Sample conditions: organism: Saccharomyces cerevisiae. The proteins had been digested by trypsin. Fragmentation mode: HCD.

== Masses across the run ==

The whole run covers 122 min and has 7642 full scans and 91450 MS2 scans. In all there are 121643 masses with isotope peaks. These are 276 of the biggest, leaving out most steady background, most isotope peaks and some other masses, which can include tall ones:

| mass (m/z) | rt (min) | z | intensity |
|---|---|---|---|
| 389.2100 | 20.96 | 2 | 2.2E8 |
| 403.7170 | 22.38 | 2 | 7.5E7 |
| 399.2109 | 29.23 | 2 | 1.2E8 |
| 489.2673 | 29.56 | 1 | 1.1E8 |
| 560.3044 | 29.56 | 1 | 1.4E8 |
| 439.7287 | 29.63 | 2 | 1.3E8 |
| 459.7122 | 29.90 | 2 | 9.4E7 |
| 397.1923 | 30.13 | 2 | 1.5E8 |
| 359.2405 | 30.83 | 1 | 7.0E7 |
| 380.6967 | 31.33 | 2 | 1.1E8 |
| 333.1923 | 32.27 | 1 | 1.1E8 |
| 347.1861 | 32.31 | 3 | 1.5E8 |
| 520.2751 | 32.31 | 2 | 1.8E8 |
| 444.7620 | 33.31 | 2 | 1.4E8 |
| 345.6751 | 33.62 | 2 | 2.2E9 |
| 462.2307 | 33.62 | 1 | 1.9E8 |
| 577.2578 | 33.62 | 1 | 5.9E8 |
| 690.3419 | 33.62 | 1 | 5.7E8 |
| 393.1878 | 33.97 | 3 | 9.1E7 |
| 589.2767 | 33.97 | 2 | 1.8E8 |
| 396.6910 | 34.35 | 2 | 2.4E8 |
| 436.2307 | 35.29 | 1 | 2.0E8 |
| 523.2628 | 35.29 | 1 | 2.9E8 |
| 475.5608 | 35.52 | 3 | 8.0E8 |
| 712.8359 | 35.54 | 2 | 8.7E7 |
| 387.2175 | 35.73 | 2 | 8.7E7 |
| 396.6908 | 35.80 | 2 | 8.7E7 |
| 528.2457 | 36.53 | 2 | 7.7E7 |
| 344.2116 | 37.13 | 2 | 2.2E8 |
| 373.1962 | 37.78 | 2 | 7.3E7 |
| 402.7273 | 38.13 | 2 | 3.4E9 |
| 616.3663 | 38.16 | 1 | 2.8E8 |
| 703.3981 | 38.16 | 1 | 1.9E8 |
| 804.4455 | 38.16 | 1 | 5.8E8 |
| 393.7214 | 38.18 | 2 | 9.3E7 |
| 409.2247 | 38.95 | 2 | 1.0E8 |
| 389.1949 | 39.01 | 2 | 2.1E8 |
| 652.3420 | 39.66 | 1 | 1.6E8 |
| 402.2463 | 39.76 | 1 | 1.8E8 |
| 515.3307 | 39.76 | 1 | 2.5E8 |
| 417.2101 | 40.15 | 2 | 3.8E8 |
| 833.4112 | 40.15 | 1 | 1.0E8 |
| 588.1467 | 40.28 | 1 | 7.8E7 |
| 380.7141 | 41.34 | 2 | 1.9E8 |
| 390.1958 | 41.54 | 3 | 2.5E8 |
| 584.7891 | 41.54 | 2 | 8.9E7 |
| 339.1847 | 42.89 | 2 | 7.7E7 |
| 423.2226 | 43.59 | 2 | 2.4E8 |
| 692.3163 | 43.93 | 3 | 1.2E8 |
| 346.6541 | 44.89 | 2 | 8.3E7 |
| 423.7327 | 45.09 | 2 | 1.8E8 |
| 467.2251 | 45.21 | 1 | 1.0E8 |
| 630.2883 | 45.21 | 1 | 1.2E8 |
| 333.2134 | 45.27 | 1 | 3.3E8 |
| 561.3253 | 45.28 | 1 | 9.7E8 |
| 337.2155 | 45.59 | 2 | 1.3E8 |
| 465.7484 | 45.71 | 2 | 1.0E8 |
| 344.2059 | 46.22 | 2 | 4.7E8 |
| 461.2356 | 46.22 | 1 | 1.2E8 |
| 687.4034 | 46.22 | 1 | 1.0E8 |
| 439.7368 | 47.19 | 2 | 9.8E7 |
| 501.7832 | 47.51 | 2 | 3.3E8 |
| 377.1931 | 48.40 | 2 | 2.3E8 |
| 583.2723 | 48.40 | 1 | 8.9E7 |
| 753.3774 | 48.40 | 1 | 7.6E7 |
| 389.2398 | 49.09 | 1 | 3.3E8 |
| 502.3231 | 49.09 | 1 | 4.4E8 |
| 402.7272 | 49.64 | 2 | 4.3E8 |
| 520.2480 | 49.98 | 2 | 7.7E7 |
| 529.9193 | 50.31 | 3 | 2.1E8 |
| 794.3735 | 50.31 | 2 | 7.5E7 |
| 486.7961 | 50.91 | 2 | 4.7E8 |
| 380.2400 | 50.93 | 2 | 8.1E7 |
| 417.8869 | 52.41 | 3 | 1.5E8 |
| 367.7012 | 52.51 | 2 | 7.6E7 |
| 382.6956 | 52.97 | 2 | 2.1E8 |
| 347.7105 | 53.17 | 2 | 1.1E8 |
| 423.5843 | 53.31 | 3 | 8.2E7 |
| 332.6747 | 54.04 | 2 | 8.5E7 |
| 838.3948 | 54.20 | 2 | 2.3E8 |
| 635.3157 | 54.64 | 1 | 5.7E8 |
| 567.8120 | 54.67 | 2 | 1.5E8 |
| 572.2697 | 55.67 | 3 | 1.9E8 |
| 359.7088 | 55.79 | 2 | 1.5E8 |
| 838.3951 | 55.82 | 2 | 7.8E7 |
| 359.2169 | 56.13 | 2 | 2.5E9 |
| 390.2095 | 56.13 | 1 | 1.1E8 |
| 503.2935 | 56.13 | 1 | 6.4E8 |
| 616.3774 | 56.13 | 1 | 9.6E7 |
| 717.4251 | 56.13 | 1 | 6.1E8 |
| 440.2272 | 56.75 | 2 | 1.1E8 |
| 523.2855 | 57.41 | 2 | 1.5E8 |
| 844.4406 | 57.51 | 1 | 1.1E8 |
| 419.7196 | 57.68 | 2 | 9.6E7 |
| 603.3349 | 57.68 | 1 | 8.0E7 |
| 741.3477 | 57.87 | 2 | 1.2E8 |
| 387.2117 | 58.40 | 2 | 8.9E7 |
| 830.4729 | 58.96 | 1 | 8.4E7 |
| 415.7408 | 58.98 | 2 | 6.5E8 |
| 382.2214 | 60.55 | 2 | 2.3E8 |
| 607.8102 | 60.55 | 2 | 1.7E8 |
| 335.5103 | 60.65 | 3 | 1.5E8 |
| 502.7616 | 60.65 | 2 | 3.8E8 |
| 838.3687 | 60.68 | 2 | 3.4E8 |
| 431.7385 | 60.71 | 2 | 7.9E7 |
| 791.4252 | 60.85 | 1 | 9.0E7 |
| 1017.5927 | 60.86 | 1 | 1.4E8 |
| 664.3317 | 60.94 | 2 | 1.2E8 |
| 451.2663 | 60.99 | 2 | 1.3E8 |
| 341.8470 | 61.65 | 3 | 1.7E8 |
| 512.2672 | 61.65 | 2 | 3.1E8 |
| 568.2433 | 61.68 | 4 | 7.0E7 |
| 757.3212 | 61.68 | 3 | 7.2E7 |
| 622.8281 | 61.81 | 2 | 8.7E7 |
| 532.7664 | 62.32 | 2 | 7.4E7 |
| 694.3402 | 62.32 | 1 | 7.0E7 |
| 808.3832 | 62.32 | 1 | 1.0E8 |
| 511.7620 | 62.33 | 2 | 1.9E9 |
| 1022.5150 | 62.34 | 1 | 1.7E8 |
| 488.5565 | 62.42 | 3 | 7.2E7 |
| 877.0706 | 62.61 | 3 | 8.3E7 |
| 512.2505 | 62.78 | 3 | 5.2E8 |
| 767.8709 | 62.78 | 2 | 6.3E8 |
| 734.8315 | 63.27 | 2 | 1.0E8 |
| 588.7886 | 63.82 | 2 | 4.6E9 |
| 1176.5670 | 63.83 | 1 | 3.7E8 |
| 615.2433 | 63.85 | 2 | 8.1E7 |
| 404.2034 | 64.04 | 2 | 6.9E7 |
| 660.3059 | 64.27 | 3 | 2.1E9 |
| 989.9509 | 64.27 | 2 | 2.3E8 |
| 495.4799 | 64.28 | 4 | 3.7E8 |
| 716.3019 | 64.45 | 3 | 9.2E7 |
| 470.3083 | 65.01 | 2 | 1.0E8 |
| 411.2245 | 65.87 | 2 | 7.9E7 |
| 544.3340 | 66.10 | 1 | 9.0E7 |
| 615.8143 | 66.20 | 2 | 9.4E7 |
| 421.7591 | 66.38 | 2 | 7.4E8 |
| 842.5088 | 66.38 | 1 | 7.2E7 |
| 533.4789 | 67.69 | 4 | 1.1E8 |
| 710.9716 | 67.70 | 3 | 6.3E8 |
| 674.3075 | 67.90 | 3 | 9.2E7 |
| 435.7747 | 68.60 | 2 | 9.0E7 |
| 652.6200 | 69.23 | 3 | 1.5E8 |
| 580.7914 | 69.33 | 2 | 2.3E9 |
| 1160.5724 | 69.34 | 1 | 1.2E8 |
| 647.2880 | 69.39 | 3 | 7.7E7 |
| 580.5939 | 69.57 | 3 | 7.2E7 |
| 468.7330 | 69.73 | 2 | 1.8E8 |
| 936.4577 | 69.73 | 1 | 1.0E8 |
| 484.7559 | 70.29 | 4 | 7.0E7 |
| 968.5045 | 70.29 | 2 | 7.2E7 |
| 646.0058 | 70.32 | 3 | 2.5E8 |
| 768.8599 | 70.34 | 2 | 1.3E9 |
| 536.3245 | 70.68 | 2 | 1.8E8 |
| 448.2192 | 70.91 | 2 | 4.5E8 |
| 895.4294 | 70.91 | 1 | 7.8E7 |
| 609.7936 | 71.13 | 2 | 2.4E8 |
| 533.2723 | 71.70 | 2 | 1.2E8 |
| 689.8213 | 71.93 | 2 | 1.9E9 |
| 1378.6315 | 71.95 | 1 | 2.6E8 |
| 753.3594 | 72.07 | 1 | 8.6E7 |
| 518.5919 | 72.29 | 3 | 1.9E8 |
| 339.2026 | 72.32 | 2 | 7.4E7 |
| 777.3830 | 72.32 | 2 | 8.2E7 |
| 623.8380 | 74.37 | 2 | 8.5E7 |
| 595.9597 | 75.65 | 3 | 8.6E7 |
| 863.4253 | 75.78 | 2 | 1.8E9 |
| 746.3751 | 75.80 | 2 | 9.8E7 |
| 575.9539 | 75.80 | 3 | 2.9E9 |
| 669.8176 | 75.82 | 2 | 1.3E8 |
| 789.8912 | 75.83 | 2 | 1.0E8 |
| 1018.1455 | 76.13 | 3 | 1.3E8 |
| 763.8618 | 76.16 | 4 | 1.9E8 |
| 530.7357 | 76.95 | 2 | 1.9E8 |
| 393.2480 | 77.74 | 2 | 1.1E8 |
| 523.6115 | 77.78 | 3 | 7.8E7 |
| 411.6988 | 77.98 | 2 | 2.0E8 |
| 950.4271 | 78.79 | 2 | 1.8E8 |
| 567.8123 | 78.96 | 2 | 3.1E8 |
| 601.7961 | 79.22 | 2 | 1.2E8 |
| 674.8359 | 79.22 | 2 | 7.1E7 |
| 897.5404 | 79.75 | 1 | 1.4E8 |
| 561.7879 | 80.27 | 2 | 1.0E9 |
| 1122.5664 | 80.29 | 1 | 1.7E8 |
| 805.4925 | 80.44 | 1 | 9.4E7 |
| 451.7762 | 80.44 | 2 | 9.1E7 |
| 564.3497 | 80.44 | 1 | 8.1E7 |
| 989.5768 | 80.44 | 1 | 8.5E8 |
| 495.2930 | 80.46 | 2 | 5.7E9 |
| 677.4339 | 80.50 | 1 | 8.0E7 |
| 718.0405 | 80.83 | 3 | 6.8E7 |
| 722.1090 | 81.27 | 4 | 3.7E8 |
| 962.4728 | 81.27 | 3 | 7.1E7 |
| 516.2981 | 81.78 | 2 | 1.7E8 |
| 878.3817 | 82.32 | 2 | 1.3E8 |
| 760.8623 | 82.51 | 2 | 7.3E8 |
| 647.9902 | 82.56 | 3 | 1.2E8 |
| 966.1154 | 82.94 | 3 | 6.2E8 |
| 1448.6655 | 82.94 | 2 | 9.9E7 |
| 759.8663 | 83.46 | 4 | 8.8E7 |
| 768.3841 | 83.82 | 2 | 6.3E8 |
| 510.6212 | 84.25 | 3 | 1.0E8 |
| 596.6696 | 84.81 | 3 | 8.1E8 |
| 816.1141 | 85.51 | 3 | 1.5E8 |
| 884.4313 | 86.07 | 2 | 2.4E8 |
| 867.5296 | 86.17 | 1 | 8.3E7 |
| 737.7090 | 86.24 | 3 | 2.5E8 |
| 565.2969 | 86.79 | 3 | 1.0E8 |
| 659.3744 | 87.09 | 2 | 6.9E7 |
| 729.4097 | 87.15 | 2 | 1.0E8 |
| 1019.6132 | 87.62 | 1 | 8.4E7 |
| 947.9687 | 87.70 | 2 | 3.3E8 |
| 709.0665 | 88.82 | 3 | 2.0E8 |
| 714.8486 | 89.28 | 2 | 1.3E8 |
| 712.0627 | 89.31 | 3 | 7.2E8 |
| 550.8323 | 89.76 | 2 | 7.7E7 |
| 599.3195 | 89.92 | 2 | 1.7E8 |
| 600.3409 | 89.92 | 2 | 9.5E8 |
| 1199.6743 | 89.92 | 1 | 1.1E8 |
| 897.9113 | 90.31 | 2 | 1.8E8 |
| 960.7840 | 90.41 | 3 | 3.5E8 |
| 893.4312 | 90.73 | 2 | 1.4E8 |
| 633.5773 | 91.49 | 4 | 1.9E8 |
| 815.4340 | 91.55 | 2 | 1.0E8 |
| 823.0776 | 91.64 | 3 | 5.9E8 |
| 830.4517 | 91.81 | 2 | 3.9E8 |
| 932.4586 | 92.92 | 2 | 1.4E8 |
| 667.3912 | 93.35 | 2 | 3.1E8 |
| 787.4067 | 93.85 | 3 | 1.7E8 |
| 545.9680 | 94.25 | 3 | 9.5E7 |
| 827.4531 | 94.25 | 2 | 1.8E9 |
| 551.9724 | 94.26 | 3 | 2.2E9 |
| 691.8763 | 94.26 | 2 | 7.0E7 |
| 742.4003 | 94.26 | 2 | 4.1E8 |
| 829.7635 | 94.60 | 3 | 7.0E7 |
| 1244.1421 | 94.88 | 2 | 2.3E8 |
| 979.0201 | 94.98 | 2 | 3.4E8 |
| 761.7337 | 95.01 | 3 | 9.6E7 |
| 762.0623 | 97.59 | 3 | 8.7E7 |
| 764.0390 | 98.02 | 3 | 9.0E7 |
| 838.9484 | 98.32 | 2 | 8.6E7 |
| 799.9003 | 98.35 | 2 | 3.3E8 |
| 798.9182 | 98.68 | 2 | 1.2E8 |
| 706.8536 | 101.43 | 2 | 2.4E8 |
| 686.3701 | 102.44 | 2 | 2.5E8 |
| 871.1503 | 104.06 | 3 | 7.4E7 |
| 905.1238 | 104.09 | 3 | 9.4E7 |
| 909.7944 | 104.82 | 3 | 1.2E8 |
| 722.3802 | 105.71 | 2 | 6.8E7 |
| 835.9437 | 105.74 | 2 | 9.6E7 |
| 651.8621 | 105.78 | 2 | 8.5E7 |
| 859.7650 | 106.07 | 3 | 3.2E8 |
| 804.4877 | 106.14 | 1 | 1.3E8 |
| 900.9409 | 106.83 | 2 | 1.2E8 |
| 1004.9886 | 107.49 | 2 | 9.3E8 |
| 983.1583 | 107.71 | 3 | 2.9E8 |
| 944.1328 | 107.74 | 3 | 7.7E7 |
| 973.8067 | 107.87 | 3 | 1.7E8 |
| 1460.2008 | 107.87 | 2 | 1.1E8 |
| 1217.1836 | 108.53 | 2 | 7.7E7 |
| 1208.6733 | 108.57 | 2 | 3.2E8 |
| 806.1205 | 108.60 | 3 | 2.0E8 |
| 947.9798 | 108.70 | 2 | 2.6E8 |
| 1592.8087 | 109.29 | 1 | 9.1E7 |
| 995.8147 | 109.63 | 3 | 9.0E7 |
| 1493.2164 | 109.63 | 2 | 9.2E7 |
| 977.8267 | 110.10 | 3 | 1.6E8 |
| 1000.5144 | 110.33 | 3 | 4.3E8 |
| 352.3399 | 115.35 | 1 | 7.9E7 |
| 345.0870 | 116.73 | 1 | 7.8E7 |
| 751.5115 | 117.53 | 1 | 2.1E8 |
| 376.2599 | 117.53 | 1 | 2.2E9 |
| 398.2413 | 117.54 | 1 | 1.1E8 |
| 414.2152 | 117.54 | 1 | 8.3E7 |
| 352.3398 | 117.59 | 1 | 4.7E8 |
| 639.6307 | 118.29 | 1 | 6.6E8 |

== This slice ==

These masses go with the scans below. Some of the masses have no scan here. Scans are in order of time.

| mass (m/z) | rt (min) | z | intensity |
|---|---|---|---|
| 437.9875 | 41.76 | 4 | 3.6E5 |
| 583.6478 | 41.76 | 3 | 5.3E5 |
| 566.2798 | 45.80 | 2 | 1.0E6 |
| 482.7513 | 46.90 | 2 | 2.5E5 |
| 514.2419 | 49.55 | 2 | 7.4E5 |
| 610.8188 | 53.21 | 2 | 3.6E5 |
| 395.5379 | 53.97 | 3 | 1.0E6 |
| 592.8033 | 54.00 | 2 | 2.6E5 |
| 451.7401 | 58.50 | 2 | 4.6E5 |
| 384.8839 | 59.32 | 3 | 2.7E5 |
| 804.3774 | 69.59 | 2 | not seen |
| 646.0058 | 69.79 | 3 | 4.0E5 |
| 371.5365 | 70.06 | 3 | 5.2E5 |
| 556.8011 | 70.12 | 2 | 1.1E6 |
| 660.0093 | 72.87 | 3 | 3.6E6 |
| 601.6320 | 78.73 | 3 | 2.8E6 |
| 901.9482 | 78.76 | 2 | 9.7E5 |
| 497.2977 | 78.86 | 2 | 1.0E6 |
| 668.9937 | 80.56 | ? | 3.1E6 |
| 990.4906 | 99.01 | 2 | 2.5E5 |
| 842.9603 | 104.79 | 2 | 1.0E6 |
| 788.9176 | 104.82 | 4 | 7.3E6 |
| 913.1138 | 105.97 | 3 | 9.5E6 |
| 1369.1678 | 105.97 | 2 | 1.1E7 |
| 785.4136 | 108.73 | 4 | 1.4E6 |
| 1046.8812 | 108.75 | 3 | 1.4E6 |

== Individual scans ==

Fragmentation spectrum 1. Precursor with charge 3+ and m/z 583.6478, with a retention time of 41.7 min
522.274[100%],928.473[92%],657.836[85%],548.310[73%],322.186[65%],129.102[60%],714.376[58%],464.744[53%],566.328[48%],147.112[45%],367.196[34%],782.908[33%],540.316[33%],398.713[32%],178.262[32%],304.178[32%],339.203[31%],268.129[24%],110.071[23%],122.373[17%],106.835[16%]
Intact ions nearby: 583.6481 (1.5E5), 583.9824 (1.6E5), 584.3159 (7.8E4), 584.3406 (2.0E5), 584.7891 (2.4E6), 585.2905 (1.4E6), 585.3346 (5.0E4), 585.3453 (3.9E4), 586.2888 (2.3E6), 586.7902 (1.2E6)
Identified fragments: Imm-H (110.071), y1-H2O+ (129.102), y1+ (147.112), b3-H2O+ (304.178), b3+ (322.186), y8++ (464.744), y14+++ (522.274), y12++ (657.836), y13++ (714.376), y14++ (782.908), y8+ (928.473)
Candidate: ALHISGNKPESNPEKK
Confidence: very likely

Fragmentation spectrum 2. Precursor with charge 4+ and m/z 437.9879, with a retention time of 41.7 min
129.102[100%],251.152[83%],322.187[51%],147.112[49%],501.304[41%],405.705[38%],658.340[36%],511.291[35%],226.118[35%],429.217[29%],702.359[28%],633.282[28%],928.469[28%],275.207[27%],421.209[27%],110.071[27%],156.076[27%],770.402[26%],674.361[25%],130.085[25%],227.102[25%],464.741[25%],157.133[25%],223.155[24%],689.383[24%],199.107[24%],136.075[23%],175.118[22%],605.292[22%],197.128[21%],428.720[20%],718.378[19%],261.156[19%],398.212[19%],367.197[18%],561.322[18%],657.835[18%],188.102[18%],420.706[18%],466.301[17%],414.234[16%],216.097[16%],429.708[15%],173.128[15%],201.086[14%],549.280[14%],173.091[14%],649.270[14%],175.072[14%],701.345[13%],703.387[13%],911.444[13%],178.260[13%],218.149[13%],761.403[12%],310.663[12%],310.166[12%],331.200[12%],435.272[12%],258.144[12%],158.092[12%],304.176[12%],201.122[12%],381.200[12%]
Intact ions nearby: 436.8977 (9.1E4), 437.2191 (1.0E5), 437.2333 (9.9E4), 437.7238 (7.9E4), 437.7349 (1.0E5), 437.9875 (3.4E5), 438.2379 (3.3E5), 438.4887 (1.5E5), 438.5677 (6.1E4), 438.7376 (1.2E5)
Same neutral mass as scan 1, at another charge and at about the same time. Recurring here: scan 1's b3+, y1+, y8+, y8++ and y12++.
Identified fragments: Imm-H (110.071), y1-H2O+ (129.102), y1-NH3+ (130.085), y1+ (147.112), a2+ (157.133), y4++ (251.152), int. ISG (258.144), y2+ (275.207), b3-H2O+ (304.176), y8+++ (310.166), b3+ (322.187), b4+ (435.272), y8++ (464.741), y4+ (501.304), b6-H2O+ (561.322), y12++ (657.835), y8-NH3+ (911.444), y8+ (928.469)
Candidate: ALHISGNKPESNPEKK
Confidence: very likely

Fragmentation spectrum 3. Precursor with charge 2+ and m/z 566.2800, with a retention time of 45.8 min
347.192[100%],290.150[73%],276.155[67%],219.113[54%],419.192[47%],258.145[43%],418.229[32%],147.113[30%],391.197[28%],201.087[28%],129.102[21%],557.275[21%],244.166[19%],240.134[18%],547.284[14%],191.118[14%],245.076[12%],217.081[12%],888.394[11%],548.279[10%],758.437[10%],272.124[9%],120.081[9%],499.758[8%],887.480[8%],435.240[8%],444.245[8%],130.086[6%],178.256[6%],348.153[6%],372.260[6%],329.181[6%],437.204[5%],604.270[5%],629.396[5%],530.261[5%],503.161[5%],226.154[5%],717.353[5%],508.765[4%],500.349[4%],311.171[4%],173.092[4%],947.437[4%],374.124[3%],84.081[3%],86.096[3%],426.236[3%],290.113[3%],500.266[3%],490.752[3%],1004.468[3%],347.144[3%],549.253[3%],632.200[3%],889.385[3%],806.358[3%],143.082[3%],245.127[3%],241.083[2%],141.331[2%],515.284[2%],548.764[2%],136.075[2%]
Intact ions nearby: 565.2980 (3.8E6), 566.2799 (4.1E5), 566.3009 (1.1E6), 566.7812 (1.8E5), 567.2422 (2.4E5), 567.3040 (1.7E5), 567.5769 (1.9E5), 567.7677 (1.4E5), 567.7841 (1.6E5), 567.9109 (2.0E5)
Identified fragments: Imm-K-NH3 (84.081), y1-H2O+ (129.102), y1-NH3+ (130.086), y1+ (147.113), a2+ (217.081), y2-H2O+ (226.154), y2+ (244.166), b2+ (245.076), y3+ (372.260), y7-H2O++ (435.240), y7++ (444.245), y8-H2O++ (499.758), y4+ (500.349), b4+ (503.161), y8++ (508.765), int. EEKK (515.284), parent-H2O++ (557.275), y5+ (629.396), b5+ (632.200), y6+ (758.437), y7+ (887.480), b7+ (888.394)
Candidate: DEEEEKKPK
Confidence: near certain

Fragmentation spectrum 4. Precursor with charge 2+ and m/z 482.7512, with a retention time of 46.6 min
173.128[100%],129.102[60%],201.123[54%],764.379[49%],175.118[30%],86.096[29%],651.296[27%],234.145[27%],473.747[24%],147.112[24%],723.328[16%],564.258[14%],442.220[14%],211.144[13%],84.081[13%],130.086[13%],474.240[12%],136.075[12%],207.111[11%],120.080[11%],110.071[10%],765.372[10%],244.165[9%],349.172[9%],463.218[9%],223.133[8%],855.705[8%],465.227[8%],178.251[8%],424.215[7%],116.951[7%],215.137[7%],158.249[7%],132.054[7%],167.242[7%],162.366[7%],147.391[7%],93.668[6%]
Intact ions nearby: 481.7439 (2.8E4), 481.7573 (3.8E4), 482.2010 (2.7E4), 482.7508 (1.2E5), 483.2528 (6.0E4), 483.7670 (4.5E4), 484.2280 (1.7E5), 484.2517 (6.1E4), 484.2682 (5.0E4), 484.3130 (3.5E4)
Identified fragments: Imm-K-NH3 (84.081), Imm-L/I (86.096), y1-H2O+ (129.102), y1-NH3+ (130.086), y1+ (147.112), a2+ (173.128), b2+ (201.123), y2+ (234.145), y3+ (349.172), y5+ (463.218), parent-H2O++ (473.747), parent-NH3++ (474.240), y6+ (564.258), y7+ (651.296), y8+ (764.379)
Candidate: TVLSTGGN(deam)SK
Confidence: near certain

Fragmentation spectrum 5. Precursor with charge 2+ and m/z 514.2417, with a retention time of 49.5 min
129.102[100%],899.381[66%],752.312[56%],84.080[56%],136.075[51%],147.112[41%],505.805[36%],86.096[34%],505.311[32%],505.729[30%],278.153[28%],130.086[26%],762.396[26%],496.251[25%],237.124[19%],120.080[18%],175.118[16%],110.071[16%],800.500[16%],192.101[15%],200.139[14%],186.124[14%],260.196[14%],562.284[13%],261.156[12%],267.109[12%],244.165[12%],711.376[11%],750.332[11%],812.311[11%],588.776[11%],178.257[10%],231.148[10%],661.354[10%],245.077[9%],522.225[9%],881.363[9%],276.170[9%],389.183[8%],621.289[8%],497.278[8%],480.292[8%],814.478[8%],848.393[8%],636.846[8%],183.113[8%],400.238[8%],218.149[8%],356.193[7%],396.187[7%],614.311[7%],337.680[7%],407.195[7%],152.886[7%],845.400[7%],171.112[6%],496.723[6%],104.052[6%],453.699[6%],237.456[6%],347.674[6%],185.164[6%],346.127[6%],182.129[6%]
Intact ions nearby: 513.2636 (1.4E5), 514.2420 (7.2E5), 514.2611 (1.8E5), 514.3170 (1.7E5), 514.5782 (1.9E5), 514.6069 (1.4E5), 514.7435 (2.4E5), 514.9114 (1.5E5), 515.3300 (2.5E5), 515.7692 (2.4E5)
Identified fragments: Imm-K-NH3 (84.080), Imm-M (104.052), Imm-F (120.080), y1-H2O+ (129.102), y1-NH3+ (130.086), y1+ (147.112), b2+ (276.170), y2+ (278.153), y3-H2O+ (389.183), y3+ (407.195), parent-NH3++ (505.729), y4+ (522.225), b5+ (621.289), b6+ (750.332), y6+ (752.312), b7+ (881.363), y7+ (899.381)
Candidate: KFTEDEMK
Confidence: near certain

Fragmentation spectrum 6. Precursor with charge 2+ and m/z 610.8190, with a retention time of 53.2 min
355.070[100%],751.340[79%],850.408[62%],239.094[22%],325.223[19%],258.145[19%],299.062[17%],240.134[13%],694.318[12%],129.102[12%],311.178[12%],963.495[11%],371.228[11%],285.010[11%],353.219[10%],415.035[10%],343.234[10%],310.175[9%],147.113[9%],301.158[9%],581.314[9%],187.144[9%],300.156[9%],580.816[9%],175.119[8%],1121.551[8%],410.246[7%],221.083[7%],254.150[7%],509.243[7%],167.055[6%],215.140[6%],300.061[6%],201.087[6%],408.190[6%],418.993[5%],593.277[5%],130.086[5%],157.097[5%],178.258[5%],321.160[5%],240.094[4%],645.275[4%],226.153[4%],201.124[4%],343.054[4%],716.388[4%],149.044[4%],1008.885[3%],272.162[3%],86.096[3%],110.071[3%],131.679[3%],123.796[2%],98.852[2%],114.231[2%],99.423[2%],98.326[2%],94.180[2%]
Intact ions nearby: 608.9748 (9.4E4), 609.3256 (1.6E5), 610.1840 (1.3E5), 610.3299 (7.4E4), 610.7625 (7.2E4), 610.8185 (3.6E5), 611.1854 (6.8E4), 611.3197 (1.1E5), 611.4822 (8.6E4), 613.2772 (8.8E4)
Identified fragments: Imm-L/I (86.096), a2+ (129.102), y1-NH3+ (130.086), y1+ (147.113), b2+ (157.097), int. TI-CO (187.144), int. TI (215.140), b3-H2O+ (240.134), int. GTI-H2O (254.150), b3+ (258.145), int. GTI (272.162), y2+ (321.160), a4+ (343.234), b4-H2O+ (353.219), b4+ (371.228), y3+ (408.190), y4+ (509.243), y6+ (694.318), y7+ (751.340), y8+ (850.408), y9+ (963.495)
Candidate: VGTIVGGQTSC[+71.0371]K
Confidence: very likely

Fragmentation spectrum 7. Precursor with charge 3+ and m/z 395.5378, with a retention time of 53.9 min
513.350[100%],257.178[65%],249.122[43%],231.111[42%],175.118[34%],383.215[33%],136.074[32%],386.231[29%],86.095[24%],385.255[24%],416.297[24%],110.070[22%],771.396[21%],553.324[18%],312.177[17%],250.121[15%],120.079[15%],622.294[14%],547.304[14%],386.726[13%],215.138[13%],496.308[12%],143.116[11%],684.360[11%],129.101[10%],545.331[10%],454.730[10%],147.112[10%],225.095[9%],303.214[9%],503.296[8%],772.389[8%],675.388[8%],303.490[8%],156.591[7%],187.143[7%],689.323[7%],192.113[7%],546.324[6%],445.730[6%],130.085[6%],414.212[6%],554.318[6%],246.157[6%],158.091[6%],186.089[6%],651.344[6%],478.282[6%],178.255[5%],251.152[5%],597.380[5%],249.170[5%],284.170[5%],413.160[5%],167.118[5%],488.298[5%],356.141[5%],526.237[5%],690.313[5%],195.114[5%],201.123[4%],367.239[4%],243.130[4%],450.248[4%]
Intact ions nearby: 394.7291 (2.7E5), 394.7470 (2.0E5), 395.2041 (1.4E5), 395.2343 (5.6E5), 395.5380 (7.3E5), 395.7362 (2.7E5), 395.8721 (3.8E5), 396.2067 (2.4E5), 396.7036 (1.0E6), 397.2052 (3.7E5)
Identified fragments: Imm-L/I (86.095), Imm-H (110.070), Imm-Y (136.074), y2++ (156.591), y1-NH3+ (158.091), y1+ (175.118), y3++ (192.113), y8+++ (303.490), y2+ (312.177), int. HSM (356.141), y3+ (383.215), int. HSMG (413.160), b3+ (414.212), y8-H2O++ (445.730), y8++ (454.730), y4+ (496.308), y5+ (553.324), y6+ (684.360), y7+ (771.396)
Candidate: YLHSMGLAHR
Confidence: near certain

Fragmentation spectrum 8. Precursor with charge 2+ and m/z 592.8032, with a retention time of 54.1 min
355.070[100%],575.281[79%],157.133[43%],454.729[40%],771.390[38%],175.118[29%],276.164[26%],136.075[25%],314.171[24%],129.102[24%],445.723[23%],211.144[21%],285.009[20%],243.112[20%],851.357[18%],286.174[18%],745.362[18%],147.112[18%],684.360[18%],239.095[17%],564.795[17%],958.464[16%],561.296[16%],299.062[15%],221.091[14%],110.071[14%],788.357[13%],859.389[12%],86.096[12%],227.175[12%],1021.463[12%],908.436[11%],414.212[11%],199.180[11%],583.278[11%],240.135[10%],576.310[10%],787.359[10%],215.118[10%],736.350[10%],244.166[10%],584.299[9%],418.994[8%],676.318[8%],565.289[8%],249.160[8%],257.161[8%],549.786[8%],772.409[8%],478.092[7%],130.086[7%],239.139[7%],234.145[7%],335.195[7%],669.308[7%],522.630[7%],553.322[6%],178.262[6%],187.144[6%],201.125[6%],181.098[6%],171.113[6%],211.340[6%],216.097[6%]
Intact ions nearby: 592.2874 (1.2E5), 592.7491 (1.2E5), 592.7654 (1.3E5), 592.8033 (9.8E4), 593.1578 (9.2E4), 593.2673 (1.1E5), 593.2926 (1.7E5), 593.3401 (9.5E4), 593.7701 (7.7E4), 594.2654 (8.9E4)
Same neutral mass as scan 7, at another charge and at about the same time. The peaks in common include that scan's b3+, y1+, y5+, y6+, y7+ and y8++.
Identified fragments: Imm-L/I (86.096), Imm-H (110.071), Imm-Y (136.075), y1+ (175.118), a2+ (249.160), b3+ (414.212), y8-H2O++ (445.723), y8++ (454.729), y5+ (553.322), y6+ (684.360), y7+ (771.390)
Candidate: YLHSMGLAHR
Confidence: near certain

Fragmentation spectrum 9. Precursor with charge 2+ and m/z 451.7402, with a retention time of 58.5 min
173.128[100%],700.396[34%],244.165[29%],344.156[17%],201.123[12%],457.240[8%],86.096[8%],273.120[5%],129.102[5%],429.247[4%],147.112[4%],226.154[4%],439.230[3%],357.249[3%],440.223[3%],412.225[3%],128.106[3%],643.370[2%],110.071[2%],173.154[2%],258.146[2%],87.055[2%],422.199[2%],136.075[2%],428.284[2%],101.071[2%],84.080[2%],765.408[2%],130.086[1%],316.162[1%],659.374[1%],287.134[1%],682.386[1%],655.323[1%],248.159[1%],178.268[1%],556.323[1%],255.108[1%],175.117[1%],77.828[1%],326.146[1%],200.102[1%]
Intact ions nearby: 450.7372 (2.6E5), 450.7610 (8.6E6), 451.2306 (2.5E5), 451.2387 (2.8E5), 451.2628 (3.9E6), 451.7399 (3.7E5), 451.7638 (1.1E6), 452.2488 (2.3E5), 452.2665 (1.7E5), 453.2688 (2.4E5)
Identified fragments: Imm-K-NH3 (84.080), Imm-L/I (86.096), Imm-H (110.071), y1-H2O+ (129.102), y1-NH3+ (130.086), y1+ (147.112), y2+ (248.159), b6+ (655.323), y7+ (765.408)
Candidate: HGFELATK
Confidence: very likely

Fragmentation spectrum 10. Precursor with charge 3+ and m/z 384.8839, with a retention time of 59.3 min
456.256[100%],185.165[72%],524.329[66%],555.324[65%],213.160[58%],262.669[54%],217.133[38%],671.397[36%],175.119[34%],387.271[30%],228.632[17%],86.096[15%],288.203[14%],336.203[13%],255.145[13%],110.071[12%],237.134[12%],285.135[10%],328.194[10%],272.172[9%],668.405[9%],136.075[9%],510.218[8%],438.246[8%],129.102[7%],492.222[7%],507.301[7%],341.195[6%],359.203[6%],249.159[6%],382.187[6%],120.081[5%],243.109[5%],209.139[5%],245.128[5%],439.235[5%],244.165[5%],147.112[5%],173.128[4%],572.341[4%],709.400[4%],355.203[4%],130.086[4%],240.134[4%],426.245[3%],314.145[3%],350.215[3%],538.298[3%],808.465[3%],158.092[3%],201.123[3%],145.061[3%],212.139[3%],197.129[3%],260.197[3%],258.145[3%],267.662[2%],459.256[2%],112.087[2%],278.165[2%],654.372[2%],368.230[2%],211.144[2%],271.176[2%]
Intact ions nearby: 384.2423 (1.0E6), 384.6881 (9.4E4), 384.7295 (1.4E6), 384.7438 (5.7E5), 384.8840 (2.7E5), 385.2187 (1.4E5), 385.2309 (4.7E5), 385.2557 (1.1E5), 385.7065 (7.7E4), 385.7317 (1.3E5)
Identified fragments: Imm-L/I (86.096), Imm-H (110.071), y1-H2O+ (129.102), y1-NH3+ (130.086), b2+ (145.061), y1+ (147.112), y2+ (244.165), y6++ (355.203), y4+ (459.256), y5+ (572.341), y6+ (709.400), y7+ (808.465)
Candidate: SGSIVHINTPK
Confidence: very likely

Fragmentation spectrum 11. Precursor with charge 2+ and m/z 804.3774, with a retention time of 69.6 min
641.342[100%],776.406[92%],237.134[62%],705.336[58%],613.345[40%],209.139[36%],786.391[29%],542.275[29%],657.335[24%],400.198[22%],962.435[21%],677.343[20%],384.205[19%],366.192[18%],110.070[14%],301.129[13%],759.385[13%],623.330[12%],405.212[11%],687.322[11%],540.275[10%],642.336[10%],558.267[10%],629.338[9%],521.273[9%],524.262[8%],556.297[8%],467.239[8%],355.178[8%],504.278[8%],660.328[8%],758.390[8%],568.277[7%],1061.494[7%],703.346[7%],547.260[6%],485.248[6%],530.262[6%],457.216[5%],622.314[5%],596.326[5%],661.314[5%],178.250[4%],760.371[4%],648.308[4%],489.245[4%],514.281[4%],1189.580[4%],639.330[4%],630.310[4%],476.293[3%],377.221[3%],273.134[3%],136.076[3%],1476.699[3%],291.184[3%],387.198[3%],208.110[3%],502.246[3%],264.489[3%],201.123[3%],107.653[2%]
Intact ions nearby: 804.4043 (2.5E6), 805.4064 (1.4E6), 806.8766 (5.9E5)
Identified fragments: y4+ (489.245), y5-H2O+ (542.275), b5+ (547.260), y6+ (661.314), y8+ (962.435), y9+ (1061.494), y10+ (1189.580)
Candidate: VATM(ox)QVWDTAGQER
Confidence: very likely

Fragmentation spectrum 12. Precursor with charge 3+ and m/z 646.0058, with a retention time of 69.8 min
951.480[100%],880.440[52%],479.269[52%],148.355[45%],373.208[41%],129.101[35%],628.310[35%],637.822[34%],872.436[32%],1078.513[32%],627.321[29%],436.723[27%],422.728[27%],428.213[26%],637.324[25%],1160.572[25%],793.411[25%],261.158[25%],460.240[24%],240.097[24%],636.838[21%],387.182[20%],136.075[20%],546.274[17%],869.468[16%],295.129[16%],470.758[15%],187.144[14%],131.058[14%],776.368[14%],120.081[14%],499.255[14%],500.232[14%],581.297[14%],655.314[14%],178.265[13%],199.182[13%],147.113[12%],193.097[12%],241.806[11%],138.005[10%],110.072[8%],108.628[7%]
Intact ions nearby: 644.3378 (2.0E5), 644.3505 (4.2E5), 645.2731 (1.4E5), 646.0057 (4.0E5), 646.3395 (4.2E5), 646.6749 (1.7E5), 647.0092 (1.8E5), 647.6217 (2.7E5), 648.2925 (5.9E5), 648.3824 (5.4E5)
Identified fragments: y1-H2O+ (129.101), Imm-Y (136.075), y1+ (147.113), y3+ (373.208), b8-NH3++ (428.213), b8++ (436.723), y4+ (460.240), y7+ (793.411), b8+ (872.436), y8+ (880.440), y9+ (951.480)
Candidate: KGSKEDNLIASGYLSPEK
Confidence: very likely

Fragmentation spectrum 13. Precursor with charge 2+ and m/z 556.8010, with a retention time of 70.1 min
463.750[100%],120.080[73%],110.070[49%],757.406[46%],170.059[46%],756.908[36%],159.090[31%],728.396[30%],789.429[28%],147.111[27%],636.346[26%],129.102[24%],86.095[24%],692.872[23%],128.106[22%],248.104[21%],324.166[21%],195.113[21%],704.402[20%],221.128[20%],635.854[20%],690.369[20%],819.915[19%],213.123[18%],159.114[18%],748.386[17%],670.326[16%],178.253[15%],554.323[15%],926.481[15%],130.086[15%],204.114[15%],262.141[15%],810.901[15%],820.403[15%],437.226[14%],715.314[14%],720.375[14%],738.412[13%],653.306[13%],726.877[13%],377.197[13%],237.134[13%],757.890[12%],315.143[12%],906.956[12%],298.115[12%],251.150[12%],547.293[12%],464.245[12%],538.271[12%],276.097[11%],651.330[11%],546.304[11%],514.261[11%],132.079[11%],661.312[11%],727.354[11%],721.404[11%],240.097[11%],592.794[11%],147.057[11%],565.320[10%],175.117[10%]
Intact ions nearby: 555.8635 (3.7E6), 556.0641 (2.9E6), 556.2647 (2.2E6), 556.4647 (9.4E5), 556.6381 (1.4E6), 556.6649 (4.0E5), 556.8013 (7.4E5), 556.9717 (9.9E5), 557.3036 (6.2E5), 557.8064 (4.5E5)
Identified fragments: Imm-L/I (86.095), Imm-H (110.070), y1-H2O+ (129.102), y1-NH3+ (130.086), y1+ (147.111), a2+ (159.114), y2+ (262.141), b3+ (324.166), y8++ (463.750), b5+ (538.271), y6+ (690.369), b7-H2O+ (720.375), y7+ (789.429), y8+ (926.481)
Candidate: SVHVDLSLDK
Confidence: near certain

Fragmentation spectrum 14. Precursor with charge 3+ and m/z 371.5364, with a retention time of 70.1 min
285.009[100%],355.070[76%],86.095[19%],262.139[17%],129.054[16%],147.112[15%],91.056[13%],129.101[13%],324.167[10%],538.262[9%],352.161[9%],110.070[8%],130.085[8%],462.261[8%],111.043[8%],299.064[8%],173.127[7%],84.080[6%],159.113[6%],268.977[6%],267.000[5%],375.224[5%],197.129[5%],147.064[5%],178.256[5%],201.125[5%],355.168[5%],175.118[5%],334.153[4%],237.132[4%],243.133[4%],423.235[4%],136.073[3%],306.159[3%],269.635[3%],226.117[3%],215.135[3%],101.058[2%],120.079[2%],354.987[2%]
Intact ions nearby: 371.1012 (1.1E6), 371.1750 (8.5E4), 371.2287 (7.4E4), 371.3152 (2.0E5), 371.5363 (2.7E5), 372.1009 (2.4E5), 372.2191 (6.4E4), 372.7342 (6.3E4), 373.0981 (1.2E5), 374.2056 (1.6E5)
The same neutral mass as scan 13, in a different charge state and at about the same time. The peaks in common include scan 13's b3+, b5+, y1+ and y2+.
Identified fragments: Imm-K-NH3 (84.080), Imm-L/I (86.095), Imm-H (110.070), y1-H2O+ (129.101), y1-NH3+ (130.085), y1+ (147.112), a2+ (159.113), y2+ (262.139), b5++ (269.635), b3-H2O+ (306.159), b3+ (324.167), int. HVD (352.161), y3+ (375.224), b4+ (423.235), y4+ (462.261), b5+ (538.262)
Candidate: SVHVDLSLDK
Confidence: near certain

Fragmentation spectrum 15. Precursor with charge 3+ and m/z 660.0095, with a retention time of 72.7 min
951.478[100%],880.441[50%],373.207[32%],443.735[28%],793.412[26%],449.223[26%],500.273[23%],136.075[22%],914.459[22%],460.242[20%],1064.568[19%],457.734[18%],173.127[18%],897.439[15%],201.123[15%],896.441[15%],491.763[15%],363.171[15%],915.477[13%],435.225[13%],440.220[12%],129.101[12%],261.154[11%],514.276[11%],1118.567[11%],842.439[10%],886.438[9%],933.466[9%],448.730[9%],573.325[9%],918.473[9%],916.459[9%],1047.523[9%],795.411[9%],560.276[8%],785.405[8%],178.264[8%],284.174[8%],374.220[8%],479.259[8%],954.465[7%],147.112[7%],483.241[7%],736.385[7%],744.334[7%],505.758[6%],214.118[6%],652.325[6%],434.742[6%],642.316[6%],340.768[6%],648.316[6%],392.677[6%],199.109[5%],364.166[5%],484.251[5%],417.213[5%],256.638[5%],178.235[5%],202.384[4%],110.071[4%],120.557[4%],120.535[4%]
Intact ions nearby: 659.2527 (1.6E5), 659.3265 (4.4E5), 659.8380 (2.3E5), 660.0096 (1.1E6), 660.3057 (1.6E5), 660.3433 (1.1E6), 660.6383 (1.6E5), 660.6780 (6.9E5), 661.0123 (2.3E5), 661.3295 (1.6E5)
Against scan 12, this peptide measures about 42.01 Da heavier. Shared peaks include that scan's y1+, y3+, y4+, y7+, y8+ and y9+. Moved by the same mass, divided by the ion's charge: that scan's b8+ to 914.459, b8++ to 457.734.
Identified fragments: y1-H2O+ (129.101), Imm-Y (136.075), y1+ (147.112), int. LS-CO (173.127), int. LS (201.123), y3+ (373.207), b7-NH3++ (392.677), b8-H2O++ (448.730), b8-NH3++ (449.223), b8++ (457.734), y4+ (460.242), b9-NH3++ (505.758), b9++ (514.276), y5+ (573.325), y6+ (736.385), y7+ (793.412), y8+ (880.441), b8-H2O+ (896.441), b8-NH3+ (897.439), b8+ (914.459), b17++ (916.459), y9-H2O+ (933.466), y9+ (951.478), y10+ (1064.568)
Candidate: (ac)-KGSKEDNLIASGYLSPEK
Confidence: likely
Alternatives: KGSK(ac)EDNLIASGYLSPEK (long shot); K(ac)GSKEDNLIASGYLSPEK (long shot)

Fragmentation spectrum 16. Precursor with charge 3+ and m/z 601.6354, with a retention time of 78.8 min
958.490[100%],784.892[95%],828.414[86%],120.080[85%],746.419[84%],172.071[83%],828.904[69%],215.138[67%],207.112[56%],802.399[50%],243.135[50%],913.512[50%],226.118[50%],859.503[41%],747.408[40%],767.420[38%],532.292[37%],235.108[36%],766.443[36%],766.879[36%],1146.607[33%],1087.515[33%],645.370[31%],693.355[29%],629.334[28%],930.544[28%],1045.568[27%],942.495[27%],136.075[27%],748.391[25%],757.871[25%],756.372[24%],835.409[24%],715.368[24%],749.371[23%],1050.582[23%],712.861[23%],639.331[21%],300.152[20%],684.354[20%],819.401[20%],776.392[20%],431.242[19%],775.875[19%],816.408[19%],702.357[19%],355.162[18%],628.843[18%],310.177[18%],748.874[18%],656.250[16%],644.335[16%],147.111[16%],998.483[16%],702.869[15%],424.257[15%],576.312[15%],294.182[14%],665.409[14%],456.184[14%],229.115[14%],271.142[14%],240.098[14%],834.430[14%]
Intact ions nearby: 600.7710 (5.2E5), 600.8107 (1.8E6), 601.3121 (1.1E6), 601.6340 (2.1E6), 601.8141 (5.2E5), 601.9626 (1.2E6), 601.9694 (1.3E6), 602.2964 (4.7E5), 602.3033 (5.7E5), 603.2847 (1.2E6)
Identified fragments: Imm-F (120.080), y1+ (147.111), b2+ (172.071), b3+ (271.142), y2+ (294.182), y3+ (431.242), y4+ (532.292), y11-H2O++ (628.843), y11-NH3++ (629.334), y5+ (645.370), y12-H2O++ (693.355), y12++ (702.357), y6+ (746.419), y13-H2O++ (757.871), y13++ (766.879), y14++ (816.408), b15++ (828.904), y7+ (859.503), y8-NH3+ (913.512), y8+ (930.544), y9+ (1045.568), y10+ (1146.607)
Candidate: GNVEEQTDALTITHFK
Confidence: near certain

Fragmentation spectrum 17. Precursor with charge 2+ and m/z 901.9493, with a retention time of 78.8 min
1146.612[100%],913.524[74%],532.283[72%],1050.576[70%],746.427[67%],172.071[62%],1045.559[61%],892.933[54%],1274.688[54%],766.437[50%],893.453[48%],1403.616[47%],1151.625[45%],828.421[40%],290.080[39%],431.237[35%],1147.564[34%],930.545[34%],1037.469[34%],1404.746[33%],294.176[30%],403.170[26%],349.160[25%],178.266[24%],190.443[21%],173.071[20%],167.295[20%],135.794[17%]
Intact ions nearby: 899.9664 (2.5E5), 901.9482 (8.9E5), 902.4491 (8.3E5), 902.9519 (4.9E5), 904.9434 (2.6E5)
The same neutral mass as scan 16, at another charge and at about the same time. Recurring here: that scan's b2+, y2+, y3+, y4+, y6+, y8+, y9+ and y10+.
Identified fragments: b2+ (172.071), y2+ (294.176), y3+ (431.237), y4+ (532.283), y6+ (746.427), parent-H2O++ (892.933), y8-NH3+ (913.524), y8+ (930.545), y9+ (1045.559), y10+ (1146.612), y11+ (1274.688)
Candidate: GNVEEQTDALTITHFK
Confidence: near certain

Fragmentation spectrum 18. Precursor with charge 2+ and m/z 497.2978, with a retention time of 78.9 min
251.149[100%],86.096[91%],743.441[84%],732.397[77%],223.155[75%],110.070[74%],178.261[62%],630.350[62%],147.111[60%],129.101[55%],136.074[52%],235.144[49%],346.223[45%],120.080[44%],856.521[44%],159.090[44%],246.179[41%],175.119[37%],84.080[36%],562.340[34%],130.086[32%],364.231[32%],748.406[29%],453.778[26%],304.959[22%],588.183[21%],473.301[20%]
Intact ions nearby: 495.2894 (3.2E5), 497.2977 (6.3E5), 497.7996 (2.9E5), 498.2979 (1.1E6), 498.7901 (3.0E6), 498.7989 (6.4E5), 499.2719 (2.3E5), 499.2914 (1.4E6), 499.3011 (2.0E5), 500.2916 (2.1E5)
Identified fragments: Imm-K-NH3 (84.080), Imm-L/I (86.096), Imm-H (110.070), y1-H2O+ (129.101), y1-NH3+ (130.086), y1+ (147.111), Imm-W (159.090), a2+ (223.155), y2+ (246.179), b2+ (251.149), b3-H2O+ (346.223), b3+ (364.231), y5+ (630.350), y6+ (743.441), b6+ (748.406), y7+ (856.521)
Candidate: HLLPTWVK
Confidence: near certain

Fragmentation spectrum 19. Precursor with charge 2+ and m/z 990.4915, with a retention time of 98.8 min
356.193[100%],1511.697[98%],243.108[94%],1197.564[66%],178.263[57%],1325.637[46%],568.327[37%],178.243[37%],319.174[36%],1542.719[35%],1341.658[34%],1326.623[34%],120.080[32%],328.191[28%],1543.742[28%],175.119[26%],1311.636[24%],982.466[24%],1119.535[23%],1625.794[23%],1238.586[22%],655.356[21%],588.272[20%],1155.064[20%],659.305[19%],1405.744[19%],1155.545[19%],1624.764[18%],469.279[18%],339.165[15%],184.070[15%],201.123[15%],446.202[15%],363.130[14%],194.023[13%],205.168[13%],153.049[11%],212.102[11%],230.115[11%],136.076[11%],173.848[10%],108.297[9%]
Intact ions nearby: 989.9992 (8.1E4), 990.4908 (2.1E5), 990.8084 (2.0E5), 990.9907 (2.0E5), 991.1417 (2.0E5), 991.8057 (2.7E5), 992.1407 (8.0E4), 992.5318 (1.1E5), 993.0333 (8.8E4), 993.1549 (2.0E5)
Identified fragments: Imm-F (120.080), y1+ (175.119), b2+ (243.108), b3-NH3+ (339.165), b3+ (356.193), b4+ (469.279), y4+ (568.327), b5+ (655.356), y8+ (982.466), y10+ (1197.564), y11+ (1325.637), y12+ (1511.697), b13-NH3+ (1542.719), y13+ (1624.764)
Candidate: NQLIWQSQNNADFFVR
Confidence: near certain

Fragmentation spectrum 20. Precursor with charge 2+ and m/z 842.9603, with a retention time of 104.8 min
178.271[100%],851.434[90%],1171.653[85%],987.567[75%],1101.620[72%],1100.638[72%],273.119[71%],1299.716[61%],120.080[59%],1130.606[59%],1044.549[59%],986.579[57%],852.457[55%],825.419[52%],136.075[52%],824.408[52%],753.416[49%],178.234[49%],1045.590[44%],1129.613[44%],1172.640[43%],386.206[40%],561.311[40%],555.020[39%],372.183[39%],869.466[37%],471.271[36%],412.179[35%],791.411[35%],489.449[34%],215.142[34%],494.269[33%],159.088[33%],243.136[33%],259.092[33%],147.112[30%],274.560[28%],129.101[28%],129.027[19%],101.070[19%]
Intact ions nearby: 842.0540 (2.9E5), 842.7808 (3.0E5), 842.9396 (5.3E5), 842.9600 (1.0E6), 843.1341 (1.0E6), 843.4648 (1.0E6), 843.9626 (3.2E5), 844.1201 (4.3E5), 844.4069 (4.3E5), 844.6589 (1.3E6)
Identified fragments: Imm-Q (101.070), b3+ (273.119), b4+ (386.206), y4+ (561.311), y9+ (986.579), y10+ (1100.638), y11+ (1171.653), y12+ (1299.716)
Candidate: SGQLQANGALIASLWR
Confidence: very likely

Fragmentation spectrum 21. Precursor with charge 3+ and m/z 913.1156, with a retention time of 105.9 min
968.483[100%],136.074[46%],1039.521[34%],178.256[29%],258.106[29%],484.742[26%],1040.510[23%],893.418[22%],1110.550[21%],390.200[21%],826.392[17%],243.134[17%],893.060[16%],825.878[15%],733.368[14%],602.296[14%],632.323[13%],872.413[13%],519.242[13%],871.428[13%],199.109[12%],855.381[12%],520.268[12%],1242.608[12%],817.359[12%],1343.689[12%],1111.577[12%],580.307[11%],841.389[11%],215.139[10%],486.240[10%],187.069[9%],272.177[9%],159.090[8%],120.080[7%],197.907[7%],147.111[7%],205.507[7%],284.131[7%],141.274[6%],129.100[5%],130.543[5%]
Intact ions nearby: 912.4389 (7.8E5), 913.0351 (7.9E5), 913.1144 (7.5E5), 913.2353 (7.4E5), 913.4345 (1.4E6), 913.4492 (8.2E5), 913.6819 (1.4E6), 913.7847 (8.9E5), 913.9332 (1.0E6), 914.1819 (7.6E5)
Identified fragments: Imm-F (120.080), y1-H2O+ (129.100), Imm-Y (136.074), y1+ (147.111), a2+ (215.139), b2+ (243.134), b3+ (390.200), y8++ (484.742), b4+ (519.242), y9++ (520.268), y5+ (580.307), b5+ (632.323), b6+ (733.368), y7+ (871.428), y16-NH3++ (893.418), y8+ (968.483), y9+ (1039.521), y10+ (1110.550)
Candidate: LEFELTDSLSDITYAAPYQNVGYK
Confidence: very likely

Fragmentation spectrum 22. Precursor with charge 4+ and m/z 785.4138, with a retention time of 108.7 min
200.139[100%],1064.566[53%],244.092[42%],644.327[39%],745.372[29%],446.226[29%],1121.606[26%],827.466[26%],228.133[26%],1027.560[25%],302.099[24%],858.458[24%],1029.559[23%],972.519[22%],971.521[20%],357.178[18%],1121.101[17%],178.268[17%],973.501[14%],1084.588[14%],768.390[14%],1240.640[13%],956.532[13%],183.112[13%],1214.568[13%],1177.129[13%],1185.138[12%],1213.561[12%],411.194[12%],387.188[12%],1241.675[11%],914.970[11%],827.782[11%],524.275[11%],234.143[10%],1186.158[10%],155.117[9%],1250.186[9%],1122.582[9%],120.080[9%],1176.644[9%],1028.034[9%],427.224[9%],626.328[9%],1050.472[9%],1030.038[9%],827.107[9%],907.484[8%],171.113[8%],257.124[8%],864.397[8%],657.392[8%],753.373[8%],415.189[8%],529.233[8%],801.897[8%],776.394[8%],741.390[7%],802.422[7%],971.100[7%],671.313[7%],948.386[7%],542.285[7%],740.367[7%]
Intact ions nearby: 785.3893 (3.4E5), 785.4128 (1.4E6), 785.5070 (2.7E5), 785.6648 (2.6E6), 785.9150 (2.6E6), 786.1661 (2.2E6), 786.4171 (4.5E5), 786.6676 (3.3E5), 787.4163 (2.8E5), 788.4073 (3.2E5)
Identified fragments: a2+ (200.139), b2+ (228.133), y2+ (234.143), int. DEG (302.099), y4+ (446.226), b5+ (529.233), y6+ (644.327), y7+ (745.372), y14++ (801.897), y8+ (858.458), y17++ (972.519), y19++ (1064.566), y20++ (1121.101), y20++ M+1 (1121.606), y21-NH3++ (1176.644), y21++ (1185.138), y22-NH3++ (1240.640)
Candidate: NIDEGIQQIAIDLIHDHEILLTPTPDSK
Confidence: very likely

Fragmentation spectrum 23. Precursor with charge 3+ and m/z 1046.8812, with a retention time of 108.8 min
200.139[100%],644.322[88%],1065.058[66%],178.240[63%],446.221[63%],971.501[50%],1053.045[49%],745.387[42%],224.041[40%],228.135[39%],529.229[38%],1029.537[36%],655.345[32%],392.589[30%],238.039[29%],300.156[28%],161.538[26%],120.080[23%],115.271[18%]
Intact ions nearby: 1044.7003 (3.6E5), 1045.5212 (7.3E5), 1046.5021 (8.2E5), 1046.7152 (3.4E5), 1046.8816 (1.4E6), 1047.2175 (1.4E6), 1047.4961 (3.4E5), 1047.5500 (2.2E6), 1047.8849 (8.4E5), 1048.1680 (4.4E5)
Same neutral mass as scan 22, at another charge and at about the same time. Shared peaks include that scan's b2+, b5+, y4+, y6+ and y7+.
Identified fragments: a2+ (200.139), b2+ (228.135), int. EGI (300.156), y4+ (446.221), b5+ (529.229), y6+ (644.322), y7+ (745.387)
Candidate: NIDEGIQQIAIDLIHDHEILLTPTPDSK
Confidence: toss-up

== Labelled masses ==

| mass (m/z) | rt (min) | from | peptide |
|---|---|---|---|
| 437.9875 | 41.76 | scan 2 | ALHISGNKPESNPEKK |
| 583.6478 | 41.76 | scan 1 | ALHISGNKPESNPEKK |
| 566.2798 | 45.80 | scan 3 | DEEEEKKPK |
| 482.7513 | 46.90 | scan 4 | TVLSTGGN(deam)SK |
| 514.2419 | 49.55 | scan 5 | KFTEDEMK |
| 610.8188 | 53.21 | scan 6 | VGTIVGGQTSC[+71.0371]K |
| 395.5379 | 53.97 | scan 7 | YLHSMGLAHR |
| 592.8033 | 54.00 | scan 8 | YLHSMGLAHR |
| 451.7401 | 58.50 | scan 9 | HGFELATK |
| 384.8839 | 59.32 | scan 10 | SGSIVHINTPK |
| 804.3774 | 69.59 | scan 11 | VATM(ox)QVWDTAGQER |
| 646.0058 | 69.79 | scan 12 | KGSKEDNLIASGYLSPEK |
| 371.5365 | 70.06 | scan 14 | SVHVDLSLDK |
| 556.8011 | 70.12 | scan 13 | SVHVDLSLDK |
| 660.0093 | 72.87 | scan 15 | (ac)-KGSKEDNLIASGYLSPEK (site uncertain) |
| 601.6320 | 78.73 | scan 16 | GNVEEQTDALTITHFK |
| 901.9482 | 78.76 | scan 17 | GNVEEQTDALTITHFK |
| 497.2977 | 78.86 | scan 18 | HLLPTWVK |
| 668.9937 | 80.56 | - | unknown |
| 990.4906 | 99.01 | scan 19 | NQLIWQSQNNADFFVR |
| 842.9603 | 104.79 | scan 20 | SGQLQANGALIASLWR |
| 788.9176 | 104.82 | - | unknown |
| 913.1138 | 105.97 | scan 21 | LEFELTDSLSDITYAAPYQNVGYK |
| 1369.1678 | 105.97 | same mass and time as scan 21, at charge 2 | LEFELTDSLSDITYAAPYQNVGYK |
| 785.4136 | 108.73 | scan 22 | NIDEGIQQIAIDLIHDHEILLTPTPDSK |
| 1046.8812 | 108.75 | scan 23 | NIDEGIQQIAIDLIHDHEILLTPTPDSK (uncertain) |